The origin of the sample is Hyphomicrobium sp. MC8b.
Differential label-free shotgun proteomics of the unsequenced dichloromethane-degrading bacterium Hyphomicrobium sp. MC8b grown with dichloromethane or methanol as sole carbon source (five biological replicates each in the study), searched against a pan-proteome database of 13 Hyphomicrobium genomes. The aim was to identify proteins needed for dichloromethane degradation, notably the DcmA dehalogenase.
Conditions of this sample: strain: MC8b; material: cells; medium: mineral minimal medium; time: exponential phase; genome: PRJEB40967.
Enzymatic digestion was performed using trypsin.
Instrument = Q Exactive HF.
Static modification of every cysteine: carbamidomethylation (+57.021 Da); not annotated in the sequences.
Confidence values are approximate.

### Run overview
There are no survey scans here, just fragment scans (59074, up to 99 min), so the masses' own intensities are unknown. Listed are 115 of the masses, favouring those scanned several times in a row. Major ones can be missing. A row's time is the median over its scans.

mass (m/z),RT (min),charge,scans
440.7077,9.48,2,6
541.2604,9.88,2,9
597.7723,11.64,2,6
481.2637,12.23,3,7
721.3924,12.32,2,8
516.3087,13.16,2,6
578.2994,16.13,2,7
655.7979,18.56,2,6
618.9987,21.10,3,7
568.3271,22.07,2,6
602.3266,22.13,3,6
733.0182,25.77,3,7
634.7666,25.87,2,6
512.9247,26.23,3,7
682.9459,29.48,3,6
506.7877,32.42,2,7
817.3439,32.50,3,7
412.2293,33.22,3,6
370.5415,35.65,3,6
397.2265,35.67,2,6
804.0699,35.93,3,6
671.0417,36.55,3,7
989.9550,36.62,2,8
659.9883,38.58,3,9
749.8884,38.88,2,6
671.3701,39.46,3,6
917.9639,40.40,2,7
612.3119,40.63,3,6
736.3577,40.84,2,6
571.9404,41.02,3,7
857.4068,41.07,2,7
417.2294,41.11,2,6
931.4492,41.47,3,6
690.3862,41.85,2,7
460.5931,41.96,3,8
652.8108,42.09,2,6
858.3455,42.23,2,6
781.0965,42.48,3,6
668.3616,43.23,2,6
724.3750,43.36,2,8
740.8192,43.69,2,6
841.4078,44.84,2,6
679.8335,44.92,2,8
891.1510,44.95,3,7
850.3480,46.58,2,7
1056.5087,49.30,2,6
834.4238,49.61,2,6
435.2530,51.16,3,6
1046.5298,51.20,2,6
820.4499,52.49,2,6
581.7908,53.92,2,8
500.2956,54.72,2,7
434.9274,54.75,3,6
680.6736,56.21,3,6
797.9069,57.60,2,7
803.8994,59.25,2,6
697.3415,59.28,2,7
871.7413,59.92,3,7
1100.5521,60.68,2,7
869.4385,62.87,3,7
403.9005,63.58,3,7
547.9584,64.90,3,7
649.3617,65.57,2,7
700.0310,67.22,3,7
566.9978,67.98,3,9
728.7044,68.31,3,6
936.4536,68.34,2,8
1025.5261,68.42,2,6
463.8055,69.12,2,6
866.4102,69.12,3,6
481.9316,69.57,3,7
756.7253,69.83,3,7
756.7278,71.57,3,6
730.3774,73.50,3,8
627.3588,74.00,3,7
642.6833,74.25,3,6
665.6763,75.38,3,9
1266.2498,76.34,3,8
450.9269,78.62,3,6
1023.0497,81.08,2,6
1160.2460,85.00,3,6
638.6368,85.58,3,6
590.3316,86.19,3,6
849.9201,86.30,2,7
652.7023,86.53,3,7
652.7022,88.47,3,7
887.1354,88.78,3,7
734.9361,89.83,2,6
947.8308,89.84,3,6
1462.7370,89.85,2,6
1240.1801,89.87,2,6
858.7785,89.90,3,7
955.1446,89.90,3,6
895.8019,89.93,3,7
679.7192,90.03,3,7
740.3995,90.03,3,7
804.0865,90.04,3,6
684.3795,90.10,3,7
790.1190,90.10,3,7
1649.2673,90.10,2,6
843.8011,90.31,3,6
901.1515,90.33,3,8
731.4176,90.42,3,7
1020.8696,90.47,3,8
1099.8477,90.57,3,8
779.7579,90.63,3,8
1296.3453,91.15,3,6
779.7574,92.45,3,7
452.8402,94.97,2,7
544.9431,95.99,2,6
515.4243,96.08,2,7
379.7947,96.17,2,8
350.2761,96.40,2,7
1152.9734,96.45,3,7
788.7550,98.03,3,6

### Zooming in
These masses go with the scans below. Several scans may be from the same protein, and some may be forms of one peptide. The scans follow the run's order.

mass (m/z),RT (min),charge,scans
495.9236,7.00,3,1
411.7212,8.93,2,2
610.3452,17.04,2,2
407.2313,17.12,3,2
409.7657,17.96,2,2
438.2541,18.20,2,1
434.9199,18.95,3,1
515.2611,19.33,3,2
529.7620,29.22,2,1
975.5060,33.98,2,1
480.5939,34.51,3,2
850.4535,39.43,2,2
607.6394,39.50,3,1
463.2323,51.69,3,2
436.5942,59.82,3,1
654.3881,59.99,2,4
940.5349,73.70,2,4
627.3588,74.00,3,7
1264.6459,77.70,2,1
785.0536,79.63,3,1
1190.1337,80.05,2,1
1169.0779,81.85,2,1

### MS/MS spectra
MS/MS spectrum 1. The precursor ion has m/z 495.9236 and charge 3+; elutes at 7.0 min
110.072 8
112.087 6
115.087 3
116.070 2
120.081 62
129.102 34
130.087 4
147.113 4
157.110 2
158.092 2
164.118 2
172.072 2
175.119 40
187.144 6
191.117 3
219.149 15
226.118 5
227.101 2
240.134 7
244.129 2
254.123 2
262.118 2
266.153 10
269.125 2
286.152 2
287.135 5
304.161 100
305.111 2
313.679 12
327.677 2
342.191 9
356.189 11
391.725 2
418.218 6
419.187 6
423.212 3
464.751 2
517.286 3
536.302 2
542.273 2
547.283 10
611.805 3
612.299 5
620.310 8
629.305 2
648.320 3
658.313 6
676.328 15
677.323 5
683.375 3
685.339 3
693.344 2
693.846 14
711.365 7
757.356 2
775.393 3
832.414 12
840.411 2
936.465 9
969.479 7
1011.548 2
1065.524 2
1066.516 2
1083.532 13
Candidates:
* VFNRHGVEKDER	0.99
What each peak is:
110.072 8 imm H
112.087 6 imm R-NH3
115.087 3 unknown
116.070 2 unknown
120.081 62 imm F
129.102 34 unknown
130.087 4 unknown
147.113 4 unknown
157.110 2 y1-H2O
158.092 2 y1-NH3
164.118 2 unknown
172.072 2 unknown
175.119 40 y1
187.144 6 unknown
191.117 3 unknown
219.149 15 a2
226.118 5 unknown
227.101 2 unknown
240.134 7 unknown
244.129 2 int(KD)
254.123 2 unknown
262.118 2 int(FN)
266.153 10 unknown
269.125 2 unknown
286.152 2 y2-H2O
287.135 5 y2-NH3
304.161 100 y2
305.111 2 unknown
313.679 12 unknown
327.677 2 b5++
342.191 9 unknown
356.189 11 b6++
391.725 2 unknown
418.218 6 int(FNR)
419.187 6 y3
423.212 3 unknown
464.751 2 unknown
517.286 3 b4
536.302 2 unknown
542.273 2 unknown
547.283 10 y4
611.805 3 y10-NH3++
612.299 5 unknown
620.310 8 y10++
629.305 2 unknown
648.320 3 unknown
658.313 6 y5-H2O
676.328 15 y5
677.323 5 unknown
683.375 3 a6
685.339 3 y11-NH3++
693.344 2 unknown
693.846 14 y11++
711.365 7 b6
757.356 2 unknown
775.393 3 y6
832.414 12 y7
840.411 2 unknown
936.465 9 unknown
969.479 7 y8
1011.548 2 unknown
1065.524 2 unknown
1066.516 2 unknown
1083.532 13 unknown

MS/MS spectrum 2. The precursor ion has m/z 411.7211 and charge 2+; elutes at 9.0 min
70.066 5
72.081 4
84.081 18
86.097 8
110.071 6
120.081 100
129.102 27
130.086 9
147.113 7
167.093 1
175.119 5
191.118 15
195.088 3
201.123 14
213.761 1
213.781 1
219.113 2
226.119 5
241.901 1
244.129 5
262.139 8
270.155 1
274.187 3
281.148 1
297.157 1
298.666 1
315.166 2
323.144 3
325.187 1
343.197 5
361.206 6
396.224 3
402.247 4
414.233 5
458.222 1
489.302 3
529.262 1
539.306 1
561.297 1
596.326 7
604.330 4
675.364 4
Candidates:
* FADKVDK	0.99
What each peak is:
70.066 5 unknown
72.081 4 imm V
84.081 18 imm K-NH3
86.097 8 unknown
110.071 6 unknown
120.081 100 imm F
129.102 27 y1-H2O
130.086 9 y1-NH3
147.113 7 y1
167.093 1 unknown
175.119 5 unknown
191.118 15 a2
195.088 3 unknown
201.123 14 unknown
213.761 1 unknown
213.781 1 unknown
219.113 2 b2
226.119 5 unknown
241.901 1 unknown
244.129 5 y2-H2O
262.139 8 y2
270.155 1 unknown
274.187 3 unknown
281.148 1 unknown
297.157 1 unknown
298.666 1 unknown
315.166 2 int(ADK)
323.144 3 unknown
325.187 1 unknown
343.197 5 y3-H2O
361.206 6 y3
396.224 3 unknown
402.247 4 unknown
414.233 5 int(ADKV)
458.222 1 int(DKVD)
489.302 3 y4
529.262 1 unknown
539.306 1 unknown
561.297 1 b5
596.326 7 unknown
604.330 4 y5
675.364 4 y6

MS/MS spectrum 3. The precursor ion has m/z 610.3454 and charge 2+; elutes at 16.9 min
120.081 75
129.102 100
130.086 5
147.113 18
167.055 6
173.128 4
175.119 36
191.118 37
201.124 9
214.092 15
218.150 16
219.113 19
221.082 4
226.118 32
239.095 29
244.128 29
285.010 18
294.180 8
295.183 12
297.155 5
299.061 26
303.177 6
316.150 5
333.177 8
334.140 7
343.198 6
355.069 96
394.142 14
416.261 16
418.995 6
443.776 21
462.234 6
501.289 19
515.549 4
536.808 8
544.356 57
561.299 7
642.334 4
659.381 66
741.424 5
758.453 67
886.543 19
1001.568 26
Compared with scan 2, the neutral mass is about 397.25 Da heavier. The peaks in common include scan 2's b2 and b5. Shifted by that mass: that scan's y1 to 544.356 (y4 here), y2 to 659.381 (y5 here), y3 to 758.453 (y6 here), y4 to 886.543 (y7 here), y5 to 1001.568 (y8 here).
Candidates:
* FADKVDKLQR	0.99
What each peak is:
120.081 75 imm F
129.102 100 unknown
130.086 5 unknown
147.113 18 unknown
167.055 6 unknown
173.128 4 unknown
175.119 36 y1
191.118 37 a2
201.124 9 unknown
214.092 15 unknown
218.150 16 unknown
219.113 19 b2
221.082 4 unknown
226.118 32 unknown
239.095 29 unknown
244.128 29 int(DK)
285.010 18 unknown
294.180 8 unknown
295.183 12 unknown
297.155 5 unknown
299.061 26 unknown
303.177 6 y2
316.150 5 unknown
333.177 8 unknown
334.140 7 b3
343.198 6 int(DKV)
355.069 96 unknown
394.142 14 unknown
416.261 16 y3
418.995 6 unknown
443.776 21 y7++
462.234 6 b4
501.289 19 y8++
515.549 4 unknown
536.808 8 y9++
544.356 57 y4
561.299 7 b5
642.334 4 unknown
659.381 66 y5
741.424 5 y6-NH3
758.453 67 y6
886.543 19 y7
1001.568 26 y8

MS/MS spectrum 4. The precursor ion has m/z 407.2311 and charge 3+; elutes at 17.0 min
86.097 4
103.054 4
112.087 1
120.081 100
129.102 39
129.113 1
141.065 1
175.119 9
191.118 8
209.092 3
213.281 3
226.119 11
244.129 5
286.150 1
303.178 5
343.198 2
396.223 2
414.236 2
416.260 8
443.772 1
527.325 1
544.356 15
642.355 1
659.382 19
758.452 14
Same neutral mass as scan 3, in a different charge state and at about the same time. Shared peaks include that scan's y1, y2, y3, y4, y5, y6 and y7++.
Candidates:
* FADKVDKLQR	0.99
What each peak is:
86.097 4 imm L/I
103.054 4 unknown
112.087 1 imm R-NH3
120.081 100 imm F
129.102 39 unknown
129.113 1 imm R
141.065 1 unknown
175.119 9 y1
191.118 8 a2
209.092 3 unknown
213.281 3 unknown
226.119 11 unknown
244.129 5 int(DK)
286.150 1 y2-NH3
303.178 5 y2
343.198 2 int(DKV)
396.223 2 unknown
414.236 2 int(ADKV)
416.260 8 y3
443.772 1 y7++
527.325 1 y4-NH3
544.356 15 y4
642.355 1 y5-NH3
659.382 19 y5
758.452 14 y6

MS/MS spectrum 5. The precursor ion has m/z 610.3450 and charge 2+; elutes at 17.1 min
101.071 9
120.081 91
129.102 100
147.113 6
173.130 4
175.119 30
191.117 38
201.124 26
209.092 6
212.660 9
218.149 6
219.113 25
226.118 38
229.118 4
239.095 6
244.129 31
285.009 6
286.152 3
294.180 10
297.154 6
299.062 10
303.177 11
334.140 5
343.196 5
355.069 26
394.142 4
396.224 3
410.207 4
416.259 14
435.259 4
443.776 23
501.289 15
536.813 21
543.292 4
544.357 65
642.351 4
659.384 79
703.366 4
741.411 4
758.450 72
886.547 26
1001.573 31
Same precursor as scan 3 and at about the same time. Recurring here: that scan's y4, y5, y6, y7, y7++, y8, y8++ and y9++.
Candidates:
* FADKVDKLQR	0.99
What each peak is:
101.071 9 imm Q
120.081 91 imm F
129.102 100 unknown
147.113 6 unknown
173.130 4 unknown
175.119 30 y1
191.117 38 a2
201.124 26 unknown
209.092 6 unknown
212.660 9 unknown
218.149 6 unknown
219.113 25 b2
226.118 38 unknown
229.118 4 unknown
239.095 6 unknown
244.129 31 int(DK)
285.009 6 unknown
286.152 3 y2-NH3
294.180 10 unknown
297.154 6 unknown
299.062 10 unknown
303.177 11 y2
334.140 5 b3
343.196 5 int(DKV)
355.069 26 unknown
394.142 4 unknown
396.224 3 unknown
410.207 4 unknown
416.259 14 y3
435.259 4 y7-NH3++
443.776 23 y7++
501.289 15 y8++
536.813 21 y9++
543.292 4 b5-H2O
544.357 65 y4
642.351 4 y5-NH3
659.384 79 y5
703.366 4 unknown
741.411 4 unknown
758.450 72 y6
886.547 26 y7
1001.573 31 y8

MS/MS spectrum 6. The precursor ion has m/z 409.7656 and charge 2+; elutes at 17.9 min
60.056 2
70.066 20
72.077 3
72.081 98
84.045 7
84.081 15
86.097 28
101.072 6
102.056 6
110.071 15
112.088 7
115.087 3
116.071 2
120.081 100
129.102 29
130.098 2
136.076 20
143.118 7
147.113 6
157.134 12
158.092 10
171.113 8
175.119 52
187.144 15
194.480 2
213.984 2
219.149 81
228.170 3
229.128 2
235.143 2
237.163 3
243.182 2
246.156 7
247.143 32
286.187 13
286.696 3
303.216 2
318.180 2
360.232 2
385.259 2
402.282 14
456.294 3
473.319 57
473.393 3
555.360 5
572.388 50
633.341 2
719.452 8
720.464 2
Candidates:
* VFVAVKR	0.99
What each peak is:
60.056 2 unknown
70.066 20 unknown
72.077 3 unknown
72.081 98 imm V
84.045 7 unknown
84.081 15 imm K-NH3
86.097 28 unknown
101.072 6 unknown
102.056 6 unknown
110.071 15 unknown
112.088 7 imm R-NH3
115.087 3 unknown
116.071 2 unknown
120.081 100 imm F
129.102 29 unknown
130.098 2 unknown
136.076 20 unknown
143.118 7 int(VA-CO)
147.113 6 unknown
157.134 12 unknown
158.092 10 y1-NH3
171.113 8 int(VA)
175.119 52 y1
187.144 15 unknown
194.480 2 unknown
213.984 2 unknown
219.149 81 a2
228.170 3 int(VK)
229.128 2 unknown
235.143 2 unknown
237.163 3 y4++
243.182 2 unknown
246.156 7 unknown
247.143 32 b2
286.187 13 y2-NH3
286.696 3 y5++
303.216 2 y2
318.180 2 int(FVA)
360.232 2 y6++
385.259 2 y3-NH3
402.282 14 y3
456.294 3 y4-NH3
473.319 57 y4
473.393 3 unknown
555.360 5 y5-NH3
572.388 50 y5
633.341 2 unknown
719.452 8 y6
720.464 2 unknown

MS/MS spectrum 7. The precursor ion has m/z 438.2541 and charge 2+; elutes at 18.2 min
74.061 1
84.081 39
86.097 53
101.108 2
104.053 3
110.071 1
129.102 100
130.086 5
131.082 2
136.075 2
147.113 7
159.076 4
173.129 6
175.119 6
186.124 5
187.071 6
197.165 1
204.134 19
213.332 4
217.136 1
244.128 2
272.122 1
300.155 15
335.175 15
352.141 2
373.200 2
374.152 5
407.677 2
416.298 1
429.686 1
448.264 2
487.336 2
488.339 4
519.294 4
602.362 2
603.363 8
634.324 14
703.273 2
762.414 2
Candidates:
* LKDALMGK	0.99
What each peak is:
74.061 1 unknown
84.081 39 imm K-NH3
86.097 53 imm L/I
101.108 2 imm K
104.053 3 imm M
110.071 1 unknown
129.102 100 y1-H2O
130.086 5 y1-NH3
131.082 2 unknown
136.075 2 unknown
147.113 7 y1
159.076 4 unknown
173.129 6 unknown
175.119 6 unknown
186.124 5 y2-H2O
187.071 6 unknown
197.165 1 unknown
204.134 19 y2
213.332 4 unknown
217.136 1 unknown
244.128 2 unknown
272.122 1 unknown
300.155 15 int(DAL)
335.175 15 y3
352.141 2 unknown
373.200 2 y7-NH3++
374.152 5 unknown
407.677 2 unknown
416.298 1 unknown
429.686 1 unknown
448.264 2 y4
487.336 2 unknown
488.339 4 unknown
519.294 4 y5
602.362 2 unknown
603.363 8 unknown
634.324 14 y6
703.273 2 unknown
762.414 2 y7

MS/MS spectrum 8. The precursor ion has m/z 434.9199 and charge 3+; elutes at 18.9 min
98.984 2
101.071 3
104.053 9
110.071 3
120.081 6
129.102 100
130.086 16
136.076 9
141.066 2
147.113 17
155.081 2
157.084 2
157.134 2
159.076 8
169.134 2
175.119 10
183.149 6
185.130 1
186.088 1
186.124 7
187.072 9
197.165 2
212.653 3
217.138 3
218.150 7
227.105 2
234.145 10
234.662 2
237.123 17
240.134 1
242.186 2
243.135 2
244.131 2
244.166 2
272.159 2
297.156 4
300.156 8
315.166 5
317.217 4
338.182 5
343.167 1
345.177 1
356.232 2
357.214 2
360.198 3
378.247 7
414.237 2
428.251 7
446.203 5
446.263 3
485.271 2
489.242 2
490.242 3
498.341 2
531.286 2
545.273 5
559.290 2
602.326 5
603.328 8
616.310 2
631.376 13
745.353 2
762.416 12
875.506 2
Compared with scan 7, this peptide measures about 427.24 Da heavier. The peaks in common include that scan's y1. Shifted by that mass: scan 7's y2 to 631.376 (y6 here), y3 to 762.416 (y7 here), y4 to 875.506 (y8 here).
Candidates:
* LKDALMGKEVAK	0.99
What each peak is:
98.984 2 unknown
101.071 3 unknown
104.053 9 imm M
110.071 3 unknown
120.081 6 unknown
129.102 100 y1-H2O
130.086 16 y1-NH3
136.076 9 unknown
141.066 2 unknown
147.113 17 y1
155.081 2 unknown
157.084 2 unknown
157.134 2 unknown
159.076 8 unknown
169.134 2 unknown
175.119 10 unknown
183.149 6 unknown
185.130 1 unknown
186.088 1 unknown
186.124 7 unknown
187.072 9 unknown
197.165 2 unknown
212.653 3 unknown
217.138 3 unknown
218.150 7 y2
227.105 2 unknown
234.145 10 unknown
234.662 2 unknown
237.123 17 unknown
240.134 1 unknown
242.186 2 b2
243.135 2 unknown
244.131 2 unknown
244.166 2 unknown
272.159 2 unknown
297.156 4 unknown
300.156 8 int(DAL)
315.166 5 int(KDA)
317.217 4 y3
338.182 5 unknown
343.167 1 unknown
345.177 1 unknown
356.232 2 unknown
357.214 2 b3
360.198 3 unknown
378.247 7 unknown
414.237 2 int(GKEV)
428.251 7 b4
446.203 5 unknown
446.263 3 y4
485.271 2 unknown
489.242 2 unknown
490.242 3 unknown
498.341 2 unknown
531.286 2 y10++
545.273 5 unknown
559.290 2 unknown
602.326 5 unknown
603.328 8 unknown
616.310 2 unknown
631.376 13 y6
745.353 2 unknown
762.416 12 y7
875.506 2 y8

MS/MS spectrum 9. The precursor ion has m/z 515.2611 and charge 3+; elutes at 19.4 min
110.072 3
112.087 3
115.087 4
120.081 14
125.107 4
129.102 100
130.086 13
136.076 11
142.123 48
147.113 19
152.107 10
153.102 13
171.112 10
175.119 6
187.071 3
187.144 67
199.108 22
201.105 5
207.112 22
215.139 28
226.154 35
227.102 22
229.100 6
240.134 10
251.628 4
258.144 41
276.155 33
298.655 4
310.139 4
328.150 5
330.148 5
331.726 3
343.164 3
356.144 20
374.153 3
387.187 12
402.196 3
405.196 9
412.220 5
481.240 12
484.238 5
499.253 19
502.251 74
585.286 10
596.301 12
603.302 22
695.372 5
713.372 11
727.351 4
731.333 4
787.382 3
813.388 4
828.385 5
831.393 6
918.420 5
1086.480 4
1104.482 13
Candidates:
* ITPKGESPMTPEEK	0.99
What each peak is:
110.072 3 unknown
112.087 3 unknown
115.087 4 unknown
120.081 14 unknown
125.107 4 unknown
129.102 100 y1-H2O
130.086 13 y1-NH3
136.076 11 unknown
142.123 48 unknown
147.113 19 y1
152.107 10 unknown
153.102 13 unknown
171.112 10 int(TP-CO)
175.119 6 unknown
187.071 3 int(GE)
187.144 67 a2
199.108 22 int(TP)
201.105 5 int(PM-CO)
207.112 22 unknown
215.139 28 b2
226.154 35 int(PK)
227.102 22 int(PE)
229.100 6 int(PM)
240.134 10 unknown
251.628 4 y4++
258.144 41 y2-H2O
276.155 33 y2
298.655 4 unknown
310.139 4 int(TPE-H2O)
328.150 5 int(TPE)
330.148 5 int(PMT)
331.726 3 unknown
343.164 3 unknown
356.144 20 int(PEE)
374.153 3 unknown
387.187 12 y3-H2O
402.196 3 int(KGES)
405.196 9 y3
412.220 5 int(PKGE)
481.240 12 unknown
484.238 5 y4-H2O
499.253 19 int(PKGES)
502.251 74 y4
585.286 10 y5-H2O
596.301 12 int(PKGESP)
603.302 22 y5
695.372 5 b7-H2O
713.372 11 b7
727.351 4 unknown
731.333 4 unknown
787.382 3 unknown
813.388 4 y7-H2O
828.385 5 unknown
831.393 6 y7
918.420 5 y8
1086.480 4 y10-H2O
1104.482 13 y10

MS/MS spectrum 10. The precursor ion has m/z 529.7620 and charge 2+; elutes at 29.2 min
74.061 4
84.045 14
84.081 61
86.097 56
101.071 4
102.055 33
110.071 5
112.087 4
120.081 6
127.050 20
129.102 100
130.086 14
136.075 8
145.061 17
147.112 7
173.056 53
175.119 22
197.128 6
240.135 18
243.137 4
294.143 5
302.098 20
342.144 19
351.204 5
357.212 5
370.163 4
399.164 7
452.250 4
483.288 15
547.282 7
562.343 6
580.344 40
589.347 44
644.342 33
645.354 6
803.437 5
Candidates:
* GDELPPGVM[+15.9949]K	0.99
What each peak is:
74.061 4 unknown
84.045 14 imm E-H2O
84.081 61 imm K-NH3
86.097 56 imm L/I
101.071 4 unknown
102.055 33 imm E
110.071 5 unknown
112.087 4 unknown
120.081 6 unknown
127.050 20 unknown
129.102 100 y1-H2O
130.086 14 y1-NH3
136.075 8 unknown
145.061 17 a2
147.112 7 y1
173.056 53 b2
175.119 22 unknown
197.128 6 unknown
240.135 18 unknown
243.137 4 unknown
294.143 5 y2
302.098 20 b3
342.144 19 unknown
351.204 5 int(PPGV)
357.212 5 unknown
370.163 4 unknown
399.164 7 unknown
452.250 4 unknown
483.288 15 y5-CH4SO
547.282 7 unknown
562.343 6 unknown
580.344 40 y6-CH4SO
589.347 44 unknown
644.342 33 y6
645.354 6 unknown
803.437 5 unknown

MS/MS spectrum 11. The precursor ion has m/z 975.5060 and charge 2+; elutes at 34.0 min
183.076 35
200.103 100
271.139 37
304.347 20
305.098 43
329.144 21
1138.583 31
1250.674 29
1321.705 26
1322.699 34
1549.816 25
Candidates:
* AQAEVEAIQKQYEDAKK isolated at M+1	0.90
What each peak is:
183.076 35 b2-NH3
200.103 100 b2
271.139 37 b3
304.347 20 unknown
305.098 43 unknown
329.144 21 int(QAE)
1138.583 31 unknown
1250.674 29 y10
1321.705 26 y11
1322.699 34 y11 iso1
1549.816 25 y13

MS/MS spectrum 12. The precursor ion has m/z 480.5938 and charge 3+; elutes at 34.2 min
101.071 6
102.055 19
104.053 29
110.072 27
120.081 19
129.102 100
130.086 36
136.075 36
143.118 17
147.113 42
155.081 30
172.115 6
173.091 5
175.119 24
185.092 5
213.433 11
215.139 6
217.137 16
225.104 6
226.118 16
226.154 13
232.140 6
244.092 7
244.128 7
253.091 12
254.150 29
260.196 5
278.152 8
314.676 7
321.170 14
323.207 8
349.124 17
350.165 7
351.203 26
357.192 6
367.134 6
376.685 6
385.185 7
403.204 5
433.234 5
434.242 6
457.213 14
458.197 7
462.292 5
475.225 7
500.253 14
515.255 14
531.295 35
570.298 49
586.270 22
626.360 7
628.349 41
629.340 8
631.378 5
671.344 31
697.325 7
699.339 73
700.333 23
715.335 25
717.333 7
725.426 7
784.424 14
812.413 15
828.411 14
Candidates:
* LQRGDELPPGVMK	0.99
What each peak is:
101.071 6 imm Q
102.055 19 imm E
104.053 29 imm M
110.072 27 unknown
120.081 19 unknown
129.102 100 y1-H2O
130.086 36 y1-NH3
136.075 36 unknown
143.118 17 unknown
147.113 42 y1
155.081 30 unknown
172.115 6 unknown
173.091 5 unknown
175.119 24 unknown
185.092 5 unknown
213.433 11 unknown
215.139 6 unknown
217.137 16 unknown
225.104 6 unknown
226.118 16 unknown
226.154 13 unknown
232.140 6 unknown
244.092 7 unknown
244.128 7 unknown
253.091 12 unknown
254.150 29 int(PGV)
260.196 5 unknown
278.152 8 y2
314.676 7 y6++
321.170 14 unknown
323.207 8 unknown
349.124 17 unknown
350.165 7 unknown
351.203 26 int(PPGV)
357.192 6 unknown
367.134 6 unknown
376.685 6 unknown
385.185 7 unknown
403.204 5 unknown
433.234 5 unknown
434.242 6 y4
457.213 14 int(QRGD)
458.197 7 int(RGDE)
462.292 5 unknown
475.225 7 unknown
500.253 14 unknown
515.255 14 unknown
531.295 35 y5
570.298 49 b5
586.270 22 unknown
626.360 7 unknown
628.349 41 y6
629.340 8 unknown
631.378 5 unknown
671.344 31 a6
697.325 7 unknown
699.339 73 b6
700.333 23 unknown
715.335 25 unknown
717.333 7 unknown
725.426 7 unknown
784.424 14 unknown
812.413 15 unknown
828.411 14 unknown

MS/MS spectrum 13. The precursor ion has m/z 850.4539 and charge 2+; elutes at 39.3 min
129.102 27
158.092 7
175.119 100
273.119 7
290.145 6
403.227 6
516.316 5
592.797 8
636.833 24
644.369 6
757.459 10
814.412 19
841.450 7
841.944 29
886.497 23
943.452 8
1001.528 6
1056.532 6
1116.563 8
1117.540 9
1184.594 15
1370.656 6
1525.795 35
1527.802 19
Candidates:
* LAKDRDDELQILDR	0.99
What each peak is:
129.102 27 unknown
158.092 7 y1-NH3
175.119 100 y1
273.119 7 y2-NH3
290.145 6 y2
403.227 6 y3
516.316 5 y4
592.797 8 b10++
636.833 24 y10++
644.369 6 y5
757.459 10 y6
814.412 19 b7
841.450 7 prec-H2O++
841.944 29 prec-NH3++
886.497 23 y7
943.452 8 b8
1001.528 6 y8
1056.532 6 b9
1116.563 8 y9
1117.540 9 unknown
1184.594 15 b10
1370.656 6 y11-NH3
1525.795 35 b13
1527.802 19 unknown

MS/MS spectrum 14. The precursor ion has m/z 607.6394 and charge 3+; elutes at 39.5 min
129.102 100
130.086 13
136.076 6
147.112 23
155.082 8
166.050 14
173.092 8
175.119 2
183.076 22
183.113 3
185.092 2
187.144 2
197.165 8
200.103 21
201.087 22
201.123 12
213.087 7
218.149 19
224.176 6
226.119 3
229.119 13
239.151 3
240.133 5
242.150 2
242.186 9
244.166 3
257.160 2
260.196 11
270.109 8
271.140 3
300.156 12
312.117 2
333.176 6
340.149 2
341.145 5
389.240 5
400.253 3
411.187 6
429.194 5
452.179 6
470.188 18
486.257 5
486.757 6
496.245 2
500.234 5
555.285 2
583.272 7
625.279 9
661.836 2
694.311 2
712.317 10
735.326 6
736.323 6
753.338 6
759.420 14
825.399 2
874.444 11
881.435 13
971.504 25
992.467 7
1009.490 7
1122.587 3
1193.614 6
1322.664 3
Candidates:
* AQAEVEAIQKQYEDAK	0.99
What each peak is:
129.102 100 y1-H2O
130.086 13 y1-NH3
136.076 6 imm Y
147.112 23 y1
155.082 8 unknown
166.050 14 unknown
173.092 8 unknown
175.119 2 unknown
183.076 22 b2-NH3
183.113 3 unknown
185.092 2 unknown
187.144 2 unknown
197.165 8 unknown
200.103 21 b2
201.087 22 unknown
201.123 12 y2-NH3
213.087 7 unknown
218.149 19 y2
224.176 6 unknown
226.119 3 unknown
229.119 13 unknown
239.151 3 unknown
240.133 5 unknown
242.150 2 unknown
242.186 9 unknown
244.166 3 unknown
257.160 2 unknown
260.196 11 unknown
270.109 8 unknown
271.140 3 b3
300.156 12 int(AEV)
312.117 2 unknown
333.176 6 y3
340.149 2 unknown
341.145 5 unknown
389.240 5 unknown
400.253 3 unknown
411.187 6 unknown
429.194 5 int(AEVE)
452.179 6 unknown
470.188 18 unknown
486.257 5 unknown
486.757 6 unknown
496.245 2 y8-H2O++
500.234 5 unknown
555.285 2 unknown
583.272 7 unknown
625.279 9 y5
661.836 2 y11++
694.311 2 unknown
712.317 10 unknown
735.326 6 y6-H2O
736.323 6 unknown
753.338 6 y6
759.420 14 unknown
825.399 2 unknown
874.444 11 unknown
881.435 13 y7
971.504 25 unknown
992.467 7 y8-NH3
1009.490 7 y8
1122.587 3 y9
1193.614 6 y10
1322.664 3 y11

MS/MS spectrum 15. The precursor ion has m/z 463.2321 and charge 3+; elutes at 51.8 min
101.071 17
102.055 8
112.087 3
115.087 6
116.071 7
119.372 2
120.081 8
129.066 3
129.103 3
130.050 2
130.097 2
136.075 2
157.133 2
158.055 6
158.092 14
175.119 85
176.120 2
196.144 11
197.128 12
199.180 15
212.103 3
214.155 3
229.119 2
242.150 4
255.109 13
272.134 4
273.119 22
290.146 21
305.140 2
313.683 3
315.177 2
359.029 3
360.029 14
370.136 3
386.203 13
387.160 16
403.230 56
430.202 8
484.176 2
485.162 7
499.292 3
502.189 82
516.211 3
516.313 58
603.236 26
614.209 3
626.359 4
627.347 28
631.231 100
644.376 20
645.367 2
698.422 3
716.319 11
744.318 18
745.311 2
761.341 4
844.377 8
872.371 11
Against scan 13, this peptide measures about 312.22 Da lighter. Recurring here: scan 13's y1, y2, y3, y4 and y5. Moved by the same mass: that scan's b7 to 502.189 (b4 here), b8 to 631.231 (b5 here), b9 to 744.318 (b6 here), b10 to 872.371 (b7 here).
Candidates:
* DRDDELQILDR	0.99
What each peak is:
101.071 17 imm Q
102.055 8 imm E
112.087 3 imm R-NH3
115.087 6 unknown
116.071 7 unknown
119.372 2 unknown
120.081 8 unknown
129.066 3 unknown
129.103 3 unknown
130.050 2 unknown
130.097 2 unknown
136.075 2 unknown
157.133 2 unknown
158.055 6 unknown
158.092 14 y1-NH3
175.119 85 y1
176.120 2 unknown
196.144 11 unknown
197.128 12 unknown
199.180 15 unknown
212.103 3 unknown
214.155 3 int(LQ-CO)
229.119 2 int(LD)
242.150 4 int(LQ)
255.109 13 b2-NH3
272.134 4 b2
273.119 22 y2-NH3
290.146 21 y2
305.140 2 unknown
313.683 3 y5-H2O++
315.177 2 unknown
359.029 3 unknown
360.029 14 unknown
370.136 3 b3-NH3
386.203 13 y3-NH3
387.160 16 b3
403.230 56 y3
430.202 8 unknown
484.176 2 b4-H2O
485.162 7 b4-NH3
499.292 3 y4-NH3
502.189 82 b4
516.211 3 unknown
516.313 58 y4
603.236 26 a5
614.209 3 b5-NH3
626.359 4 y5-H2O
627.347 28 y5-NH3
631.231 100 b5
644.376 20 y5
645.367 2 unknown
698.422 3 unknown
716.319 11 a6
744.318 18 b6
745.311 2 unknown
761.341 4 unknown
844.377 8 a7
872.371 11 b7

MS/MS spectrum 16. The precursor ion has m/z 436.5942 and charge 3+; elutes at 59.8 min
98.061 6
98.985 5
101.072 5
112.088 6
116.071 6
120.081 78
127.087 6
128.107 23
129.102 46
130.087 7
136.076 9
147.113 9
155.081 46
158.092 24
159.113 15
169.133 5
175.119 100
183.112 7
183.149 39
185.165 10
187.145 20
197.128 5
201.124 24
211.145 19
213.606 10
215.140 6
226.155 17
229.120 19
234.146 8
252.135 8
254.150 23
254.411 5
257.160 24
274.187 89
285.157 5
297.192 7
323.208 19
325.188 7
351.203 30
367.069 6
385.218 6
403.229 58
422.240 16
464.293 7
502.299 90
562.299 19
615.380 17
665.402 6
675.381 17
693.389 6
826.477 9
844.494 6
Candidates:
* LPPGVAGTIVEVR	0.99
What each peak is:
98.061 6 unknown
98.985 5 unknown
101.072 5 unknown
112.088 6 imm R-NH3
116.071 6 unknown
120.081 78 unknown
127.087 6 int(PG-CO)
128.107 23 unknown
129.102 46 unknown
130.087 7 unknown
136.076 9 unknown
147.113 9 unknown
155.081 46 int(PG)
158.092 24 y1-NH3
159.113 15 unknown
169.133 5 unknown
175.119 100 y1
183.112 7 unknown
183.149 39 a2
185.165 10 unknown
187.145 20 int(TI-CO)
197.128 5 int(TI-H2O)
201.124 24 int(VE-CO)
211.145 19 b2
213.606 10 unknown
215.140 6 int(TI)
226.155 17 unknown
229.120 19 int(VE)
234.146 8 unknown
252.135 8 int(PPG)
254.150 23 int(PGV)
254.411 5 unknown
257.160 24 y2-NH3
274.187 89 y2
285.157 5 int(GVAG)
297.192 7 unknown
323.208 19 unknown
325.188 7 int(PGVA)
351.203 30 int(PPGV)
367.069 6 unknown
385.218 6 y3-H2O
403.229 58 y3
422.240 16 int(PPGVA)
464.293 7 b5
502.299 90 y4
562.299 19 unknown
615.380 17 y5
665.402 6 a8
675.381 17 b8-H2O
693.389 6 b8
826.477 9 y8-H2O
844.494 6 y8

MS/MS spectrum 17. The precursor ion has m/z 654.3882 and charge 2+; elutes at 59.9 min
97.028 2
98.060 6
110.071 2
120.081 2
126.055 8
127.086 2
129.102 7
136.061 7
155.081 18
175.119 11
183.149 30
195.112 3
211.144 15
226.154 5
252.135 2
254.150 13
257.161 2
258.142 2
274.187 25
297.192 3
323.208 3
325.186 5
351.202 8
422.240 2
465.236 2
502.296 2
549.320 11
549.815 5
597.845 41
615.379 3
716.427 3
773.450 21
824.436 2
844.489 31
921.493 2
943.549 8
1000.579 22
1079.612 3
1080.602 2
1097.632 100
Same neutral mass as scan 16, in a different charge state and at about the same time. Recurring here: that scan's b2, y1, y2, y4, y5 and y8.
Candidates:
* LPPGVAGTIVEVR	0.99
What each peak is:
97.028 2 unknown
98.060 6 unknown
110.071 2 unknown
120.081 2 unknown
126.055 8 unknown
127.086 2 int(PG-CO)
129.102 7 unknown
136.061 7 unknown
155.081 18 int(PG)
175.119 11 y1
183.149 30 a2
195.112 3 int(PP)
211.144 15 b2
226.154 5 unknown
252.135 2 int(PPG)
254.150 13 int(PGV)
257.161 2 y2-NH3
258.142 2 unknown
274.187 25 y2
297.192 3 unknown
323.208 3 unknown
325.186 5 int(PGVA)
351.202 8 int(PPGV)
422.240 2 int(PPGVA)
465.236 2 unknown
502.296 2 y4
549.320 11 y11++
549.815 5 unknown
597.845 41 y12++
615.379 3 y5
716.427 3 y6
773.450 21 y7
824.436 2 unknown
844.489 31 y8
921.493 2 unknown
943.549 8 y9
1000.579 22 y10
1079.612 3 y11-H2O
1080.602 2 y11-NH3
1097.632 100 y11

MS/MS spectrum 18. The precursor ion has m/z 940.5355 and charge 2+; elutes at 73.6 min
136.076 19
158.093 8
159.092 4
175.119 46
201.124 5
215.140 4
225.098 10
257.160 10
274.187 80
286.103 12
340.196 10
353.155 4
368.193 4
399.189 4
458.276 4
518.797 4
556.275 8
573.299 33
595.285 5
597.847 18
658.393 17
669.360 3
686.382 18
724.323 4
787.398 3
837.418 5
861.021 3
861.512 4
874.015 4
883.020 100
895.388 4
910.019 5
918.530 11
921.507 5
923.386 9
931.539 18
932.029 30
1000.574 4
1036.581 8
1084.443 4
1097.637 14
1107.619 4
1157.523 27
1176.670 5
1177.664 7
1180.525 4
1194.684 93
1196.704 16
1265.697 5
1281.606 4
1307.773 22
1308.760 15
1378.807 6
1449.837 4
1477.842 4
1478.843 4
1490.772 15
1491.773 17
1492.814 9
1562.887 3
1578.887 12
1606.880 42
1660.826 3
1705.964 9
Against scan 17, this peptide measures about 572.29 Da heavier. Recurring here: that scan's y1, y2, y10, y11 and y12++.
Candidates:
* DTSLRLPPGVAGTIVEVR	0.99
What each peak is:
136.076 19 unknown
158.093 8 y1-NH3
159.092 4 unknown
175.119 46 y1
201.124 5 int(SL)
215.140 4 int(TI)
225.098 10 unknown
257.160 10 y2-NH3
274.187 80 y2
286.103 12 b3-H2O
340.196 10 unknown
353.155 4 unknown
368.193 4 unknown
399.189 4 b4-H2O
458.276 4 int(TSLR)
518.797 4 b10++
556.275 8 b5-NH3
573.299 33 b5
595.285 5 unknown
597.847 18 y12++
658.393 17 a6
669.360 3 b6-NH3
686.382 18 b6
724.323 4 unknown
787.398 3 unknown
837.418 5 unknown
861.021 3 unknown
861.512 4 unknown
874.015 4 y17-H2O++
883.020 100 y17++
895.388 4 unknown
910.019 5 unknown
918.530 11 unknown
921.507 5 unknown
923.386 9 unknown
931.539 18 prec-H2O++
932.029 30 prec-NH3++
1000.574 4 y10
1036.581 8 b10
1084.443 4 unknown
1097.637 14 y11
1107.619 4 b11
1157.523 27 unknown
1176.670 5 y12-H2O
1177.664 7 y12-NH3
1180.525 4 unknown
1194.684 93 y12
1196.704 16 unknown
1265.697 5 b13
1281.606 4 unknown
1307.773 22 y13
1308.760 15 unknown
1378.807 6 unknown
1449.837 4 a15
1477.842 4 b15
1478.843 4 b15 iso1
1490.772 15 unknown
1491.773 17 unknown
1492.814 9 unknown
1562.887 3 unknown
1578.887 12 a16
1606.880 42 b16
1660.826 3 unknown
1705.964 9 b17

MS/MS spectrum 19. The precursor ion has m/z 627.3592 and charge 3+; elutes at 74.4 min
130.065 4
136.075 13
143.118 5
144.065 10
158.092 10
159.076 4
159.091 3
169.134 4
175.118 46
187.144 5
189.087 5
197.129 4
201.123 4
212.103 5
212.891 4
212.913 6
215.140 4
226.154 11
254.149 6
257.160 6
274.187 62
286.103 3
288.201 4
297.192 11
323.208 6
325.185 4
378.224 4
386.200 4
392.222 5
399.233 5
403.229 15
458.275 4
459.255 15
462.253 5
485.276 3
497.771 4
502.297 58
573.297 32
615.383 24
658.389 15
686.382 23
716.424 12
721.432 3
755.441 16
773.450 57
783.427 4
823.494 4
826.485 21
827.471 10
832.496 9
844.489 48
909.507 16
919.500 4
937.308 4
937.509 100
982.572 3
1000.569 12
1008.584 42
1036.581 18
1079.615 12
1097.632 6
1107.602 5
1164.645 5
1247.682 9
Same neutral mass as scan 18, at another charge. The peaks in common include scan 18's b5, b6, b10, b11, y1, y2, y10 and y11.
Candidates:
* DTSLRLPPGVAGTIVEVR	0.99
What each peak is:
130.065 4 unknown
136.075 13 unknown
143.118 5 unknown
144.065 10 unknown
158.092 10 y1-NH3
159.076 4 int(GT)
159.091 3 unknown
169.134 4 unknown
175.118 46 y1
187.144 5 int(TI-CO)
189.087 5 a2
197.129 4 int(TI-H2O)
201.123 4 int(SL)
212.103 5 unknown
212.891 4 unknown
212.913 6 unknown
215.140 4 int(TI)
226.154 11 unknown
254.149 6 int(PGV)
257.160 6 y2-NH3
274.187 62 y2
286.103 3 b3-H2O
288.201 4 unknown
297.192 11 unknown
323.208 6 unknown
325.185 4 int(PGVA)
378.224 4 y7-H2O++
386.200 4 y3-NH3
392.222 5 b7++
399.233 5 unknown
403.229 15 y3
458.275 4 unknown
459.255 15 unknown
462.253 5 unknown
485.276 3 y4-NH3
497.771 4 unknown
502.297 58 y4
573.297 32 b5
615.383 24 y5
658.389 15 a6
686.382 23 b6
716.424 12 y6
721.432 3 unknown
755.441 16 y7-H2O
773.450 57 y7
783.427 4 b7
823.494 4 y16-H2O++
826.485 21 y8-H2O
827.471 10 y8-NH3
832.496 9 y16++
844.489 48 y8
909.507 16 a9
919.500 4 b9-H2O
937.308 4 unknown
937.509 100 b9
982.572 3 y10-H2O
1000.569 12 y10
1008.584 42 a10
1036.581 18 b10
1079.615 12 y11-H2O
1097.632 6 y11
1107.602 5 b11
1164.645 5 b12
1247.682 9 b13-H2O

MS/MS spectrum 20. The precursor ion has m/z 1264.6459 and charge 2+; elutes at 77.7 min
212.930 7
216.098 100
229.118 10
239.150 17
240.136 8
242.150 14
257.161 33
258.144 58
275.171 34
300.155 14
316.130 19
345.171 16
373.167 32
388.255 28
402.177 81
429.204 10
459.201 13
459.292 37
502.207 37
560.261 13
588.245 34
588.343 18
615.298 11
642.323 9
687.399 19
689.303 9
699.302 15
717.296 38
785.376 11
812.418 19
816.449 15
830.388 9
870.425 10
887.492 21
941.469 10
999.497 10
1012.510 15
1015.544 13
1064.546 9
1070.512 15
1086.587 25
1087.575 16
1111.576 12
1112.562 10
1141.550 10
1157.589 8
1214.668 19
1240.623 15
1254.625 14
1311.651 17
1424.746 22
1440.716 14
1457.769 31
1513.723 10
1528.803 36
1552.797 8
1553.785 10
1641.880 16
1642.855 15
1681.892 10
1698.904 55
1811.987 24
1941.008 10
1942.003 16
Candidates:
* SQWWEIGLANEKAQAEVEAIQK	0.99
What each peak is:
212.930 7 unknown
216.098 100 b2
229.118 10 int(EV)
239.150 17 unknown
240.136 8 unknown
242.150 14 int(IQ)
257.161 33 y2-H2O
258.144 58 y2-NH3
275.171 34 y2
300.155 14 int(EIG)
316.130 19 int(WE)
345.171 16 int(WW-CO)
373.167 32 int(WW)
388.255 28 y3
402.177 81 b3
429.204 10 unknown
459.201 13 unknown
459.292 37 y4
502.207 37 int(WWE)
560.261 13 a4
588.245 34 b4
588.343 18 y5
615.298 11 unknown
642.323 9 unknown
687.399 19 y6
689.303 9 a5
699.302 15 b5-H2O
717.296 38 b5
785.376 11 unknown
812.418 19 unknown
816.449 15 y7
830.388 9 b6
870.425 10 unknown
887.492 21 y8
941.469 10 unknown
999.497 10 unknown
1012.510 15 unknown
1015.544 13 y9
1064.546 9 unknown
1070.512 15 unknown
1086.587 25 y10
1087.575 16 unknown
1111.576 12 unknown
1112.562 10 unknown
1141.550 10 unknown
1157.589 8 unknown
1214.668 19 y11
1240.623 15 unknown
1254.625 14 unknown
1311.651 17 unknown
1424.746 22 unknown
1440.716 14 y13-NH3
1457.769 31 y13
1513.723 10 b13
1528.803 36 y14
1552.797 8 unknown
1553.785 10 unknown
1641.880 16 y15
1642.855 15 unknown
1681.892 10 y16-NH3
1698.904 55 y16
1811.987 24 y17
1941.008 10 y18
1942.003 16 y18 iso1

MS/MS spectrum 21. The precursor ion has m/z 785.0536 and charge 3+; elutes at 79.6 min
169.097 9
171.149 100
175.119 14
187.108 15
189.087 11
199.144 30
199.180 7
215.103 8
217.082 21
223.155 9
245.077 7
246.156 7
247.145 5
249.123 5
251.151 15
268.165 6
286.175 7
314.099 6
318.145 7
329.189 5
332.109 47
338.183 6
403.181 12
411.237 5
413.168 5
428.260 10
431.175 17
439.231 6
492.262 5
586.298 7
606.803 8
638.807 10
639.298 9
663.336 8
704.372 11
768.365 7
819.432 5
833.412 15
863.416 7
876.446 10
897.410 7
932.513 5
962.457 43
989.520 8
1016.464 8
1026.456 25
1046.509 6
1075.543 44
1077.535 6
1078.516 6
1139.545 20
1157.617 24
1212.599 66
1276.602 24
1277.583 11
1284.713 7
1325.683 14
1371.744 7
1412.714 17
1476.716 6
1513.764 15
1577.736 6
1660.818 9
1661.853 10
Candidates:
* VVSEDVFTSIHIEEFEVM[+15.9949]AR	0.99
What each peak is:
169.097 9 unknown
171.149 100 a2
175.119 14 y1
187.108 15 unknown
189.087 11 unknown
199.144 30 b2
199.180 7 unknown
215.103 8 unknown
217.082 21 unknown
223.155 9 unknown
245.077 7 unknown
246.156 7 y2
247.145 5 unknown
249.123 5 unknown
251.151 15 unknown
268.165 6 b3-H2O
286.175 7 b3
314.099 6 int(SED-H2O)
318.145 7 unknown
329.189 5 unknown
332.109 47 int(SED)
338.183 6 int(SIH)
403.181 12 unknown
411.237 5 unknown
413.168 5 unknown
428.260 10 y4-CH4SO
431.175 17 int(VSED)
439.231 6 int(TSIH)
492.262 5 y4
586.298 7 unknown
606.803 8 y10-CH4SO++
638.807 10 y10++
639.298 9 unknown
663.336 8 unknown
704.372 11 y6-CH4SO
768.365 7 y6
819.432 5 unknown
833.412 15 y7-CH4SO
863.416 7 unknown
876.446 10 unknown
897.410 7 y7
932.513 5 unknown
962.457 43 y8-CH4SO
989.520 8 unknown
1016.464 8 unknown
1026.456 25 y8
1046.509 6 unknown
1075.543 44 y9-CH4SO
1077.535 6 b10
1078.516 6 unknown
1139.545 20 y9
1157.617 24 unknown
1212.599 66 y10-CH4SO
1276.602 24 y10
1277.583 11 unknown
1284.713 7 unknown
1325.683 14 y11-CH4SO
1371.744 7 unknown
1412.714 17 y12-CH4SO
1476.716 6 y12
1513.764 15 y13-CH4SO
1577.736 6 y13
1660.818 9 unknown
1661.853 10 unknown

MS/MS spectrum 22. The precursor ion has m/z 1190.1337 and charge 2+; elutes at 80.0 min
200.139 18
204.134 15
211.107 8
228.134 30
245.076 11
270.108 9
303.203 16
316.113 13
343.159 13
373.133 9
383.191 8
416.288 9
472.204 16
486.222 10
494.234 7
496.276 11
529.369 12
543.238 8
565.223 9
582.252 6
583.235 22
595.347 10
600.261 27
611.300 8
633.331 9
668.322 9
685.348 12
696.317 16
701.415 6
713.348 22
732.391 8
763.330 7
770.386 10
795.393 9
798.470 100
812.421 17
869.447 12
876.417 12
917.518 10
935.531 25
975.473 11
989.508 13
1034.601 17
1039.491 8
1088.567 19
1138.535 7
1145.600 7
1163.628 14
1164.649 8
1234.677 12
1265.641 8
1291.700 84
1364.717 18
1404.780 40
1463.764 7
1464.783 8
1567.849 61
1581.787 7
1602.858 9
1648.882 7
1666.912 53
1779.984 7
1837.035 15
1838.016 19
Candidates:
* NLDEAGIVYIGAEVHPGDILVGK	0.99
What each peak is:
200.139 18 a2
204.134 15 y2
211.107 8 b2-NH3
228.134 30 b2
245.076 11 int(DE)
270.108 9 int(PGD)
303.203 16 y3
316.113 13 int(DEA)
343.159 13 b3
373.133 9 int(DEAG)
383.191 8 int(PGDI)
416.288 9 y4
472.204 16 b4
486.222 10 unknown
494.234 7 unknown
496.276 11 int(PGDIL)
529.369 12 y5
543.238 8 b5
565.223 9 unknown
582.252 6 b6-H2O
583.235 22 b6-NH3
595.347 10 int(PGDILV)
600.261 27 b6
611.300 8 unknown
633.331 9 unknown
668.322 9 unknown
685.348 12 a7
696.317 16 b7-NH3
701.415 6 y7
713.348 22 b7
732.391 8 unknown
763.330 7 unknown
770.386 10 unknown
795.393 9 b8-NH3
798.470 100 y8
812.421 17 b8
869.447 12 unknown
876.417 12 unknown
917.518 10 y9-H2O
935.531 25 y9
975.473 11 b9
989.508 13 unknown
1034.601 17 y10
1039.491 8 unknown
1088.567 19 b10
1138.535 7 unknown
1145.600 7 b11
1163.628 14 y11
1164.649 8 unknown
1234.677 12 y12
1265.641 8 unknown
1291.700 84 y13
1364.717 18 unknown
1404.780 40 y14
1463.764 7 unknown
1464.783 8 unknown
1567.849 61 y15
1581.787 7 b15
1602.858 9 unknown
1648.882 7 y16-H2O
1666.912 53 y16
1779.984 7 y17
1837.035 15 y18
1838.016 19 unknown

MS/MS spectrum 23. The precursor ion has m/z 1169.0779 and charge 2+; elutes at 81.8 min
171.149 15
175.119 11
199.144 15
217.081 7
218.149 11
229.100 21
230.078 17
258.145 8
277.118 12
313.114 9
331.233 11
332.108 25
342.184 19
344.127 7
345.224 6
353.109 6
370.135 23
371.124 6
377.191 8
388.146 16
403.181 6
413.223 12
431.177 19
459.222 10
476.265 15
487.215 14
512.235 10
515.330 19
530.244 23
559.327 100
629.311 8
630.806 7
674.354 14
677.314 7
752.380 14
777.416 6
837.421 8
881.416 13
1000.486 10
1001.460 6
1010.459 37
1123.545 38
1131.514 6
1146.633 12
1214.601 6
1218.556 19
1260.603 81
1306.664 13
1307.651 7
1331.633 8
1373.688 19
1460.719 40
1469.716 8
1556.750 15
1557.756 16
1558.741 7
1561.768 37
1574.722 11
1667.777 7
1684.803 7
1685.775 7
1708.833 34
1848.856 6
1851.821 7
Relative to scan 21, the neutral mass is about 16.00 Da lighter. Recurring here: that scan's b2 and y1. Moved by the same mass: scan 21's y4 to 476.265, y6 to 752.380, y7 to 881.416, y8 to 1010.459, y9 to 1123.545.
Candidates:
* VVSEDVFTSIHIEEFEVMAR	0.99
What each peak is:
171.149 15 a2
175.119 11 y1
199.144 15 b2
217.081 7 int(SE)
218.149 11 unknown
229.100 21 unknown
230.078 17 unknown
258.145 8 unknown
277.118 12 int(EF)
313.114 9 unknown
331.233 11 unknown
332.108 25 int(SED)
342.184 19 unknown
344.127 7 unknown
345.224 6 unknown
353.109 6 unknown
370.135 23 unknown
371.124 6 unknown
377.191 8 unknown
388.146 16 unknown
403.181 6 unknown
413.223 12 unknown
431.177 19 int(VSED)
459.222 10 unknown
476.265 15 y4
487.215 14 unknown
512.235 10 b5-H2O
515.330 19 unknown
530.244 23 b5
559.327 100 unknown
629.311 8 b6
630.806 7 y10++
674.354 14 unknown
677.314 7 unknown
752.380 14 y6
777.416 6 unknown
837.421 8 unknown
881.416 13 y7
1000.486 10 unknown
1001.460 6 unknown
1010.459 37 y8
1123.545 38 y9
1131.514 6 unknown
1146.633 12 unknown
1214.601 6 b11
1218.556 19 unknown
1260.603 81 y10
1306.664 13 unknown
1307.651 7 unknown
1331.633 8 unknown
1373.688 19 y11
1460.719 40 y12
1469.716 8 unknown
1556.750 15 unknown
1557.756 16 unknown
1558.741 7 unknown
1561.768 37 y13
1574.722 11 unknown
1667.777 7 unknown
1684.803 7 unknown
1685.775 7 unknown
1708.833 34 y14
1848.856 6 unknown
1851.821 7 unknown

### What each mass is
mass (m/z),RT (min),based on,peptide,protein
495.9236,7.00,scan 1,VFNRHGVEKDER,rpoB
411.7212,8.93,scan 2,FADKVDK,rpoB
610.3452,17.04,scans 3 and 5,FADKVDKLQR,rpoB
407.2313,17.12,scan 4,FADKVDKLQR,rpoB
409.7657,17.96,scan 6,VFVAVKR,rpoB
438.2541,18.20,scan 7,LKDALMGK,rpoB
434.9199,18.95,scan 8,LKDALMGKEVAK,rpoB
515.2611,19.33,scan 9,ITPKGESPMTPEEK,rpoB
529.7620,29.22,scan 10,GDELPPGVM[+15.9949]K,rpoB
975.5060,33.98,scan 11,AQAEVEAIQKQYEDAKK isolated at M+1,rpoB
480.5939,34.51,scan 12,LQRGDELPPGVMK,rpoB
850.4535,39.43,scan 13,LAKDRDDELQILDR,rpoB
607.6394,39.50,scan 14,AQAEVEAIQKQYEDAK,rpoB
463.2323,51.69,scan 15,DRDDELQILDR,rpoB
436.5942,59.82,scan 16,LPPGVAGTIVEVR,rpoB
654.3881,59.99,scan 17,LPPGVAGTIVEVR,rpoB
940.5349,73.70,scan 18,DTSLRLPPGVAGTIVEVR,rpoB
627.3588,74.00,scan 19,DTSLRLPPGVAGTIVEVR,rpoB
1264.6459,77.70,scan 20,SQWWEIGLANEKAQAEVEAIQK,rpoB
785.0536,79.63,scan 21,VVSEDVFTSIHIEEFEVM[+15.9949]AR,rpoB
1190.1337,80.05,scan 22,NLDEAGIVYIGAEVHPGDILVGK,rpoB
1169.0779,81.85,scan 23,VVSEDVFTSIHIEEFEVMAR,rpoB

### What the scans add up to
- Scans 1, 2, 3, 4, 5, 6, 7, 8, 9, 10, 11, 12, 13, 14, 15, 16, 17, 18, 19, 20, 21, 22 and 23: 18 peptides of DNA-directed RNA polymerase subunit beta (rpoB, N0BCF3, Hyphomicrobium denitrificans). These scans cover residues 830-849, 872-908, 923-952, 964-977, 983-994, 1016-1044, 1050-1069 and 1073-1079 of its 1383 residues.